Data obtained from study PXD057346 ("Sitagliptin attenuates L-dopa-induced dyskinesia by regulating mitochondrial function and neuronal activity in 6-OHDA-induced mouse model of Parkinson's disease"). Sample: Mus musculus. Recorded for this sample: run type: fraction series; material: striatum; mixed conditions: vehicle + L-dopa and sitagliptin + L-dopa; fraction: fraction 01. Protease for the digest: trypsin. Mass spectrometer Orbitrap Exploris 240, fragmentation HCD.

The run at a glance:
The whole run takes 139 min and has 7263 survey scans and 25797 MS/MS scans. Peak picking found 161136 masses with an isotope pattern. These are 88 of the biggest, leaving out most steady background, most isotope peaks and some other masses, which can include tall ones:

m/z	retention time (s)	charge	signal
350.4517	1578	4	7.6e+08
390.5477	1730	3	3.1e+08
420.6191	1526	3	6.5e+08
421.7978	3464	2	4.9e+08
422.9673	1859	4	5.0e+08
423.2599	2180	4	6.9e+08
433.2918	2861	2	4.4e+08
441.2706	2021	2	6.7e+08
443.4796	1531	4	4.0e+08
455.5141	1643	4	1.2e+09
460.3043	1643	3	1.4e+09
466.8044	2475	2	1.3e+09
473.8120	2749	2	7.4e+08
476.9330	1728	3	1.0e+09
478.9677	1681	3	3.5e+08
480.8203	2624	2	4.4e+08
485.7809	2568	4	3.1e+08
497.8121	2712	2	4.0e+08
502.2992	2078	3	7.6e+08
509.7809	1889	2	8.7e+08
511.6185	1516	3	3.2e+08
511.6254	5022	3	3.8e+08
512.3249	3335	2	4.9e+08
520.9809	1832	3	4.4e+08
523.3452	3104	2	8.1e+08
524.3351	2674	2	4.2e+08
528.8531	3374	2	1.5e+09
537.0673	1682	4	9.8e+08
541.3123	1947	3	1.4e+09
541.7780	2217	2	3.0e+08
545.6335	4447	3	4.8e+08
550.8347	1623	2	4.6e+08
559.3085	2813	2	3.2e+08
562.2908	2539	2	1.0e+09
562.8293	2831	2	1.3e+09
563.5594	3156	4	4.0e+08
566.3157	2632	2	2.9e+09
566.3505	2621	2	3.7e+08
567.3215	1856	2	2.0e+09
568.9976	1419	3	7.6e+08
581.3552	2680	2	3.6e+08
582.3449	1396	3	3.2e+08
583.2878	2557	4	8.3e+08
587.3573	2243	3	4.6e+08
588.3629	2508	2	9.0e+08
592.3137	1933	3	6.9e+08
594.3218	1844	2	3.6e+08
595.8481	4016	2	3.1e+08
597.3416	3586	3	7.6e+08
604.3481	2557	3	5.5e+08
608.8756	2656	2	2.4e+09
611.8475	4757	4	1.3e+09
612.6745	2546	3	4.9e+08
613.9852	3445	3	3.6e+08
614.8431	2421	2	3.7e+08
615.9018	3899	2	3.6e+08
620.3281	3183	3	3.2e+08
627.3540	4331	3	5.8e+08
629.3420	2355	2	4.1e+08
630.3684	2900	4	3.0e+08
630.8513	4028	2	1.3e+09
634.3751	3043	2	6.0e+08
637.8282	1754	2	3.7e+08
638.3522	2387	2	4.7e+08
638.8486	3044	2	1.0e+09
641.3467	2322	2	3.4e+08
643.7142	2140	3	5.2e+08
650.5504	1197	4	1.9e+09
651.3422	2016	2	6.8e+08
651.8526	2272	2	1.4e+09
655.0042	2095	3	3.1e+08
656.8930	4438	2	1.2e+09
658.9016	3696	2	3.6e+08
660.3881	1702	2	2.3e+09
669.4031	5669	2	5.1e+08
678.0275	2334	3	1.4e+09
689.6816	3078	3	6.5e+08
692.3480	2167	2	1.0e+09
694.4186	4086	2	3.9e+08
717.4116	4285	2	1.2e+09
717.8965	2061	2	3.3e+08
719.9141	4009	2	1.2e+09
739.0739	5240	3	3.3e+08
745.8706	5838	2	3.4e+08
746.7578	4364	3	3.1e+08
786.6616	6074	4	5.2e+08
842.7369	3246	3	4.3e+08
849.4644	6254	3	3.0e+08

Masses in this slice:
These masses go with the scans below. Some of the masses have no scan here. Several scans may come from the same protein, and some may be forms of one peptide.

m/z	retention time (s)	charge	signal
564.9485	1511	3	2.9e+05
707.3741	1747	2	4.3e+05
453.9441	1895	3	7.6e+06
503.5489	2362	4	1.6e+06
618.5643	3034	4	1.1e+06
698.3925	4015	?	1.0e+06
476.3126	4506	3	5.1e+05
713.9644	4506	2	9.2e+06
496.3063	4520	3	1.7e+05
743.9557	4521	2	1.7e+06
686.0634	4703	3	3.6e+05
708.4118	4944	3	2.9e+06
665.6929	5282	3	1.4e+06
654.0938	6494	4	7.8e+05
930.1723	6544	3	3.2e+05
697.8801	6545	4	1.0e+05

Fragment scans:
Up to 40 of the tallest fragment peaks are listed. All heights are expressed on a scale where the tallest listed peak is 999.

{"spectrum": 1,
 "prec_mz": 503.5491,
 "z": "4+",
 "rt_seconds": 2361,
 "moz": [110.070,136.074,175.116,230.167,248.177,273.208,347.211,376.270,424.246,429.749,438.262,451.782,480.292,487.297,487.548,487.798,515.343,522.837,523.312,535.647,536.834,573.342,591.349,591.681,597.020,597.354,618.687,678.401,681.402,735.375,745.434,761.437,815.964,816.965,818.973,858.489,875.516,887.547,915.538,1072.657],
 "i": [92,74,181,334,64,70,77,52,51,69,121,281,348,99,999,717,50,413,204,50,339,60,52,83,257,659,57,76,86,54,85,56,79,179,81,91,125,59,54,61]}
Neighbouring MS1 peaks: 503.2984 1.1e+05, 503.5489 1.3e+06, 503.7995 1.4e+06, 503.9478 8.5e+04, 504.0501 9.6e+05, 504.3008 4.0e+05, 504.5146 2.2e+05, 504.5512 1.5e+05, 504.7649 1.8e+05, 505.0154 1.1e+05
Call: [TMT6plex]-LK[TMT6plex]SDGIPM[Oxidation]YK[TMT6plex]R
Probability: 0.90
Fragment assignments: 175.12 is y1 +R | 451.78 is b4(2+) | 480.29 is b5(2+) +G | 1072.66 is b6 +I | 536.83 is b6(2+) | 515.34 is y2-NH3 | 678.40 is y3-NH3 | 875.52 is y5-CH4SO | 487.55 is precursor-CH4SO(4+) | 136.07 is imm. Y | 230.17 is cleaved tag | 487.80 is precursor-CH4SO(4+) M+1

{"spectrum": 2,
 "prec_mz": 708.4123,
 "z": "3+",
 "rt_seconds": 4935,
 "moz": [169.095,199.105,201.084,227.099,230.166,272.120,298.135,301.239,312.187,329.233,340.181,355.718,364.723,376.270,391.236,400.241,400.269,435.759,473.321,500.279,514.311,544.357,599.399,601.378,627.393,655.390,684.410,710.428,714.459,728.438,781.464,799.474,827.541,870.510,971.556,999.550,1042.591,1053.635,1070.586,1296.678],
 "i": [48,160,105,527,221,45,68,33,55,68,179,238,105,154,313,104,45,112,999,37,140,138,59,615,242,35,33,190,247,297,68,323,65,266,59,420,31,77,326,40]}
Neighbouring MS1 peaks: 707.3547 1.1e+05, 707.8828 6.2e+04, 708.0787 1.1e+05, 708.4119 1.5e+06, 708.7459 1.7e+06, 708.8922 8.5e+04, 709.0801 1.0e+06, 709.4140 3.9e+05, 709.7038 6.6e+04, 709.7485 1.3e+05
Call: [TMT6plex]-VAGGLTAAEAPEIIGAPK[TMT6plex]
Probability: 0.99
Fragment assignments: 376.27 is y1 +K[TMT6plex] | 473.32 is y2 +P | 544.36 is y3 +A | 601.38 is y4 +G | 714.46 is y5 +I | 827.54 is y6 +I | 1053.64 is y8 +PE | 329.23 is b1 +[TMT6plex]-V | 400.27 is b2 +A | 514.31 is b4 +GG | 627.39 is b5 +L | 728.44 is b6 +T | 799.47 is b7 +A | 870.51 is b8 +A | 999.55 is b9 +E | 1070.59 is b10 +A | 1296.68 is b12 +PE | 710.43 is b6-H2O | 781.46 is b7-H2O | 301.24 is a1 | 599.40 is a5 | 971.56 is a9 | 1042.59 is a10 | 169.10 is internal AP | 199.11 is internal PE-CO | 201.08 is internal AE | 227.10 is internal PE | 272.12 is internal AAE | 298.14 is internal EAP | 340.18 is internal PEI | 230.17 is cleaved tag

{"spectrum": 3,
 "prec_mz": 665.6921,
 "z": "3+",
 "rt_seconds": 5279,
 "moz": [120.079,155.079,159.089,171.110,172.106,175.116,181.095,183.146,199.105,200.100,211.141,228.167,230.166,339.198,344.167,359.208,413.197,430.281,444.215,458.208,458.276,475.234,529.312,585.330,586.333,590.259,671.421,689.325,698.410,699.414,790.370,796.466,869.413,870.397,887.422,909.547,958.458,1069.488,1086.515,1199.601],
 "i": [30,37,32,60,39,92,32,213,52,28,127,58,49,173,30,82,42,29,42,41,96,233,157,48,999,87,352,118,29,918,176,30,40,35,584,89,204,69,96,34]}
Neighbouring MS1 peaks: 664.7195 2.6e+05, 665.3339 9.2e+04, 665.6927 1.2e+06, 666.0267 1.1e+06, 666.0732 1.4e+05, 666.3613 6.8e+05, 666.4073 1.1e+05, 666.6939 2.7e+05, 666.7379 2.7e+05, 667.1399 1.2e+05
Call: [TMT6plex]-EVAGIPLQAPTVDNWR
Probability: 0.99
Fragment assignments: 175.12 is y1 +R | 475.23 is y3 +NW | 590.26 is y4 +D | 689.33 is y5 +V | 790.37 is y6 +T | 887.42 is y7 +P | 444.22 is y7(2+) | 958.46 is y8 +A | 1086.52 is y9 +Q | 1199.60 is y10 +L | 359.21 is b1 +[TMT6plex]-E | 458.28 is b2 +V | 529.31 is b3 +A | 586.33 is b4 +G | 699.41 is b5 +I | 796.47 is b6 +P | 909.55 is b7 +L | 344.17 is y2-NH3 | 458.21 is y3-NH3 | 869.41 is y7-H2O | 870.40 is y7-NH3 | 1069.49 is y9-NH3 | 430.28 is a2 | 671.42 is a5 | 171.11 is internal VA | 172.11 is internal QA-CO | 181.10 is internal PT-H2O | 183.15 is internal IP-CO | 199.11 is internal PT | 200.10 is internal QA | 211.14 is internal IP | 339.20 is internal PLQ | 413.20 is internal PTVD | 159.09 is imm. W | 230.17 is cleaved tag

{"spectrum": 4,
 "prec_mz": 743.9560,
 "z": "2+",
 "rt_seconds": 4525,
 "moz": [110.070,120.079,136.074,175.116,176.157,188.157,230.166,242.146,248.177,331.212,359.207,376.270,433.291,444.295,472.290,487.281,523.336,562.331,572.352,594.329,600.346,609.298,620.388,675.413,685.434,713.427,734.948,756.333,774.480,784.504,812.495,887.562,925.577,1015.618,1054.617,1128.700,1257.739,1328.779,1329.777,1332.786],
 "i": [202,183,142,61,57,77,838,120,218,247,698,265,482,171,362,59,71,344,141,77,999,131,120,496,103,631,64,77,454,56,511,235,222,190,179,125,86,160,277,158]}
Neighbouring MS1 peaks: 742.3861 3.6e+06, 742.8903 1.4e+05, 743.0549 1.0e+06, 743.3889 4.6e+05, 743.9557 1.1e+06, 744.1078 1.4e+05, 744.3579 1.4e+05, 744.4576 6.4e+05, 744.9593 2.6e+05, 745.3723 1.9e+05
Call: [TMT6plex]-EIQIVLEGK[TMT6plex]
Probability: 0.99
Fragment assignments: 376.27 is y1 +K[TMT6plex] | 433.29 is y2 +G | 562.33 is y3 +E | 675.41 is y4 +L | 774.48 is y5 +V | 887.56 is y6 +I | 1015.62 is y7 +Q | 1128.70 is y8 +I | 359.21 is b1 +[TMT6plex]-E | 472.29 is b2 +I | 600.35 is b3 +Q | 713.43 is b4 +I | 812.50 is b5 +V | 925.58 is b6 +L | 1054.62 is b7 +E | 331.21 is a1 | 444.30 is a2 | 572.35 is a3 | 685.43 is a4 | 784.50 is a5 | 734.95 is precursor-H2O(2+) | 242.15 is internal IQ | 230.17 is cleaved tag

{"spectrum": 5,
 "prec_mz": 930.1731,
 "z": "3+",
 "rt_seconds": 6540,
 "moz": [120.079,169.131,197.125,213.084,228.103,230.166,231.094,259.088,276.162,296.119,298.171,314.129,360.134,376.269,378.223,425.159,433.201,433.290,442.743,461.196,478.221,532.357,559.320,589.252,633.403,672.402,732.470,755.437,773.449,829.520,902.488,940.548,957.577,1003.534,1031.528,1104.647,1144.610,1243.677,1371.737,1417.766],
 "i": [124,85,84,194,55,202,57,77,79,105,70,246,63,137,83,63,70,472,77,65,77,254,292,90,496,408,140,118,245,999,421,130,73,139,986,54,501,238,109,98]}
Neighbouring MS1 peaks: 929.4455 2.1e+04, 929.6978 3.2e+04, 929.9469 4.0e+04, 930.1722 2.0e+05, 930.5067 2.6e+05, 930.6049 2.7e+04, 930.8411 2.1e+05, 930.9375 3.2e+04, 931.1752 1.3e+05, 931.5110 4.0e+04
Call: [TMT6plex]-LSEITEELVQPDTFQPVTVGK[TMT6plex]
Probability: 0.99
Fragment assignments: 376.27 is y1 +K[TMT6plex] | 433.29 is y2 +G | 532.36 is y3 +V | 633.40 is y4 +T | 732.47 is y5 +V | 829.52 is y6 +P | 957.58 is y7 +Q | 1104.65 is y8 +F | 1417.77 is y11 +PDT | 559.32 is b3 +[TMT6plex]-LSE | 672.40 is b4 +I | 773.45 is b5 +T | 902.49 is b6 +E | 1031.53 is b7 +E | 1144.61 is b8 +L | 1243.68 is b9 +V | 1371.74 is b10 +Q | 940.55 is y7-NH3 | 755.44 is b5-H2O | 1003.53 is a7 | 169.13 is internal PV-CO | 197.13 is internal PV | 213.08 is internal PD | 231.09 is internal TE | 259.09 is internal EE | 296.12 is internal PDT-H2O | 298.17 is internal PVT | 314.13 is internal PDT | 360.13 is internal TEE | 461.20 is internal PDTF | 589.25 is internal PDTFQ | 120.08 is imm. F | 230.17 is cleaved tag

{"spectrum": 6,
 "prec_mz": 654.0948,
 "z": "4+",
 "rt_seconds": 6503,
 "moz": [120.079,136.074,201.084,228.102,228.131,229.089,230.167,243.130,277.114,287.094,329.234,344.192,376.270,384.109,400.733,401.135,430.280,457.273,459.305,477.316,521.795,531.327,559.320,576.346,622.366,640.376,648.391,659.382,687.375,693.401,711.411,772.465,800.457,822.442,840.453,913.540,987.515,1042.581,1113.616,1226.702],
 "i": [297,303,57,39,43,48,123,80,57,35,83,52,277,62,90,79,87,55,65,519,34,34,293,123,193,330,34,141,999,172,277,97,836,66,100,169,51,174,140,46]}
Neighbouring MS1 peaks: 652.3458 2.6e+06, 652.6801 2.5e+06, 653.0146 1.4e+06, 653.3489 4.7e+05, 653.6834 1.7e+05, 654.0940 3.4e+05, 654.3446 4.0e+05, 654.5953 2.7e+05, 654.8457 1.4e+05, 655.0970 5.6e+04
Call: [TMT6plex]-VTEQLIEAINNGDFEAYTK[TMT6plex]
Probability: 0.99
Fragment assignments: 376.27 is y1 +K[TMT6plex] | 477.32 is y2 +T | 640.38 is y3 +Y | 711.41 is y4 +A | 840.45 is y5 +E | 987.52 is y6 +F | 329.23 is b1 +[TMT6plex]-V | 430.28 is b2 +T | 559.32 is b3 +E | 687.38 is b4 +Q | 800.46 is b5 +L | 913.54 is b6 +I | 1042.58 is b7 +E | 1113.62 is b8 +A | 1226.70 is b9 +I | 459.31 is y2-H2O | 622.37 is y3-H2O | 693.40 is y4-H2O | 822.44 is y5-H2O | 531.33 is a3 | 659.38 is a4 | 772.47 is a5 | 201.08 is internal EA | 228.13 is internal IN | 229.09 is internal NN | 243.13 is internal IE | 277.11 is internal FE | 287.09 is internal NGD | 401.14 is internal NNGD | 120.08 is imm. F | 136.07 is imm. Y | 230.17 is cleaved tag

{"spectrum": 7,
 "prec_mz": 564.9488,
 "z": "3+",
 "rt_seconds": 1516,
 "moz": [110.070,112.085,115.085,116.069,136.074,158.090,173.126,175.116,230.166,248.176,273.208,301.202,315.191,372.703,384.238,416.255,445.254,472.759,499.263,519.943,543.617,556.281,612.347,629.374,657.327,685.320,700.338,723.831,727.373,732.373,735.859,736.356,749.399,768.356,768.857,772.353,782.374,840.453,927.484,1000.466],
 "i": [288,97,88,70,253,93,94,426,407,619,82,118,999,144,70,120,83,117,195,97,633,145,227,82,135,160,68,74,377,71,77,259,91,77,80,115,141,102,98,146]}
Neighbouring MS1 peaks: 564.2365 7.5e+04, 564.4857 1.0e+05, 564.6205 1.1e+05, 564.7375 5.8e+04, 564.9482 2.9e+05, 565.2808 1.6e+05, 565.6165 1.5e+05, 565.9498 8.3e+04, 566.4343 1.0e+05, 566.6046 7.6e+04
Call: no confident match

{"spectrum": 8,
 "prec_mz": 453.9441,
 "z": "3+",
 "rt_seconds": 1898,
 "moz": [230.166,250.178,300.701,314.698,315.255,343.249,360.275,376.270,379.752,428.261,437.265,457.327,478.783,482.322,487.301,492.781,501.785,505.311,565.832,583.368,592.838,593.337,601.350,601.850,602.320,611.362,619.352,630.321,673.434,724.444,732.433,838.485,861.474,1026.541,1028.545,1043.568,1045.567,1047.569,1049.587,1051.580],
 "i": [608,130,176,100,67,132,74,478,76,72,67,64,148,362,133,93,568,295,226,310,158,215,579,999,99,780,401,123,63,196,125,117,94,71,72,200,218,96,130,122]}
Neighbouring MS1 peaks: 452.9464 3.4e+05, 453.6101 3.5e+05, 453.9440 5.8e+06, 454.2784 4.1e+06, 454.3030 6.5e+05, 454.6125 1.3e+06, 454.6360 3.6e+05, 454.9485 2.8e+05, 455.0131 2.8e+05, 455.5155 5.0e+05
Call: [TMT6plex]-LRELNEK[TMT6plex]
Probability: 0.99
Fragment assignments: 376.27 is y1 +K[TMT6plex] | 505.31 is y2 +E | 619.35 is y3 +N | 732.43 is y4 +L | 861.47 is y5 +E | 343.25 is b1 +[TMT6plex]-L | 250.18 is b2(2+) +R | 314.70 is b3(2+) +E | 428.26 is b5(2+) +LN | 492.78 is b6(2+) +E | 487.30 is y2-H2O | 602.32 is y3-NH3 | 482.32 is b2-NH3 | 611.36 is b3-NH3 | 724.44 is b4-NH3 | 838.49 is b5-NH3 | 315.26 is a1 | 230.17 is cleaved tag

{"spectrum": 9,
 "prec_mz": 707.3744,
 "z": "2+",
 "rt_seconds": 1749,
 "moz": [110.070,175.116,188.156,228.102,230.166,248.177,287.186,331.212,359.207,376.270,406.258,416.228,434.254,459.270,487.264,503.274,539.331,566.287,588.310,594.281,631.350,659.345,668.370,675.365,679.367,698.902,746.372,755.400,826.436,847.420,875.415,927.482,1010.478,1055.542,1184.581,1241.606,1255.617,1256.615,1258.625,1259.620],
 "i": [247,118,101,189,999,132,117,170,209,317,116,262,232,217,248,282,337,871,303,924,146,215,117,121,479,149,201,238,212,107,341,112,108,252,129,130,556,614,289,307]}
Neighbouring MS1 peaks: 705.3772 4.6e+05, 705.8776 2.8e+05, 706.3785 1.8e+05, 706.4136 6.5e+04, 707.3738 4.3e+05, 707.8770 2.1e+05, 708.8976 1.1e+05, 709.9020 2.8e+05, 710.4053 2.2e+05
Call: [TMT6plex]-EGATASEYK[TMT6plex]
Probability: 0.99
Fragment assignments: 376.27 is y1 +K[TMT6plex] | 539.33 is y2 +Y | 668.37 is y3 +E | 755.40 is y4 +S | 826.44 is y5 +A | 927.48 is y6 +T | 1055.54 is y8 +GA | 359.21 is b1 +[TMT6plex]-E | 416.23 is b2 +G | 487.26 is b3 +A | 588.31 is b4 +T | 659.35 is b5 +A | 746.37 is b6 +S | 875.42 is b7 +E | 331.21 is a1 | 459.27 is a3 | 631.35 is a5 | 847.42 is a7 | 230.17 is cleaved tag

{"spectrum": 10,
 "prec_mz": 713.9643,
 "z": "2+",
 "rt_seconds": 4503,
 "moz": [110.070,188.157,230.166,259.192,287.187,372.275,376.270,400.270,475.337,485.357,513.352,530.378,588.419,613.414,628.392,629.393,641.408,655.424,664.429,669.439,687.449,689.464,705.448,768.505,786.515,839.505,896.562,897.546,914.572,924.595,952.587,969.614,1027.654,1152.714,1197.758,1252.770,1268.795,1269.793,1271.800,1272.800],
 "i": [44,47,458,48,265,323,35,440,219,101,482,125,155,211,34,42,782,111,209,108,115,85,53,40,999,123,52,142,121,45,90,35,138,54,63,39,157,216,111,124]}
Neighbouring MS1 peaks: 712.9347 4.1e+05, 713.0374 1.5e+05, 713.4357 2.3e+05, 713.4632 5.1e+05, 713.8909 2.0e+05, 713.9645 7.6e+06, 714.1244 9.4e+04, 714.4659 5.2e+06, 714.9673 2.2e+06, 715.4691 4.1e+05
Call: [TMT6plex]-GILQPTLK[TMT6plex]V
Probability: 0.99
Fragment assignments: 475.34 is y2 +K[TMT6plex]V | 588.42 is y3 +L | 689.46 is y4 +T | 786.52 is y5 +P | 914.57 is y6 +Q | 1027.65 is y7 +L | 287.19 is b1 +[TMT6plex]-G | 400.27 is b2 +I | 513.35 is b3 +L | 641.41 is b4 +Q | 839.51 is b6 +PT | 952.59 is b7 +L | 655.42 is b8(2+) +K[TMT6plex] | 768.51 is y5-H2O | 896.56 is y6-H2O | 897.55 is y6-NH3 | 259.19 is a1 | 372.28 is a2 | 485.36 is a3 | 613.41 is a4 | 924.60 is a7 | 705.45 is precursor-NH3(2+) | 669.44 is internal PTLK[TMT6plex] | 230.17 is cleaved tag

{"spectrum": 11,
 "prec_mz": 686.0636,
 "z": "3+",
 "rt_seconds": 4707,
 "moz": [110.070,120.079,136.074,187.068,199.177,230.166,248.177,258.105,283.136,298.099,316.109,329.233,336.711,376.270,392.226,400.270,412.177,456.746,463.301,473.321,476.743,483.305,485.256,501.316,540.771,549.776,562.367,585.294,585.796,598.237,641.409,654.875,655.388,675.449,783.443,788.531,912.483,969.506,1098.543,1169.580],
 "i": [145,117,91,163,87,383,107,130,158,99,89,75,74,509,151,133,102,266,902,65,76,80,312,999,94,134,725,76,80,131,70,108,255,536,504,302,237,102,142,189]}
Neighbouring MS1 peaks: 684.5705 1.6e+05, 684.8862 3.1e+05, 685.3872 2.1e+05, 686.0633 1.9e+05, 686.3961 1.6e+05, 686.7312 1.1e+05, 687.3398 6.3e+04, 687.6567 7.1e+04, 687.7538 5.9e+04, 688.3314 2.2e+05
Call: [TMT6plex]-VATPGQEGEAVLLVSK[TMT6plex]
Probability: 0.99
Fragment assignments: 376.27 is y1 +K[TMT6plex] | 463.30 is y2 +S | 562.37 is y3 +V | 675.45 is y4 +L | 788.53 is y5 +L | 329.23 is b1 +[TMT6plex]-V | 400.27 is b2 +A | 501.32 is b3 +T | 655.39 is b5 +PG | 783.44 is b6 +Q | 912.48 is b7 +E | 969.51 is b8 +G | 1098.54 is b9 +E | 1169.58 is b10 +A | 483.31 is b3-H2O | 473.32 is a3 | 187.07 is internal EG | 258.11 is internal QE | 283.14 is internal PGQ | 298.10 is internal EGE-H2O | 316.11 is internal EGE | 412.18 is internal PGQE | 598.24 is internal PGQEGE | 230.17 is cleaved tag

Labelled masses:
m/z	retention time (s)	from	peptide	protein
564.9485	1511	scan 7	unassigned	-
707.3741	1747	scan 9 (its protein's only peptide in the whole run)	[TMT6plex]-EGATASEYK[TMT6plex]	Flt1 (rests on one peptide)
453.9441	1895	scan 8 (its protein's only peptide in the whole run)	[TMT6plex]-LRELNEK[TMT6plex]	Snx25 (or a close relative) (rests on one peptide)
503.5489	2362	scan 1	[TMT6plex]-LK[TMT6plex]SDGIPM[Oxidation]YK[TMT6plex]R	Tes
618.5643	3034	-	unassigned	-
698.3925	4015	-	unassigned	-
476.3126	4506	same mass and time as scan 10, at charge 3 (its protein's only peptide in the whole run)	[TMT6plex]-GILQPTLK[TMT6plex]V	Cds1 (rests on one peptide)
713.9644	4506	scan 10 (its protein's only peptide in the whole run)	[TMT6plex]-GILQPTLK[TMT6plex]V	Cds1 (rests on one peptide)
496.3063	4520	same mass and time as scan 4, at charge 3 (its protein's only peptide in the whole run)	[TMT6plex]-EIQIVLEGK[TMT6plex]	Yme1l1 (rests on one peptide)
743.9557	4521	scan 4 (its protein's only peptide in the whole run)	[TMT6plex]-EIQIVLEGK[TMT6plex]	Yme1l1 (rests on one peptide)
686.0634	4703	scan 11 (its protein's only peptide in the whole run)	[TMT6plex]-VATPGQEGEAVLLVSK[TMT6plex]	Carns1 (rests on one peptide)
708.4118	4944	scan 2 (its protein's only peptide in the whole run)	[TMT6plex]-VAGGLTAAEAPEIIGAPK[TMT6plex]	Armcx2 (rests on one peptide)
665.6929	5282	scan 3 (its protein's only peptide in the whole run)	[TMT6plex]-EVAGIPLQAPTVDNWR	Sult1c2 (rests on one peptide)
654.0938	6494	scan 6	[TMT6plex]-VTEQLIEAINNGDFEAYTK[TMT6plex]	Camk2d
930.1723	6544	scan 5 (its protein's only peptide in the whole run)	[TMT6plex]-LSEITEELVQPDTFQPVTVGK[TMT6plex]	Ric1 (rests on one peptide)
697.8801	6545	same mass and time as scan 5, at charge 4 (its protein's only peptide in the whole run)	[TMT6plex]-LSEITEELVQPDTFQPVTVGK[TMT6plex]	Ric1 (rests on one peptide)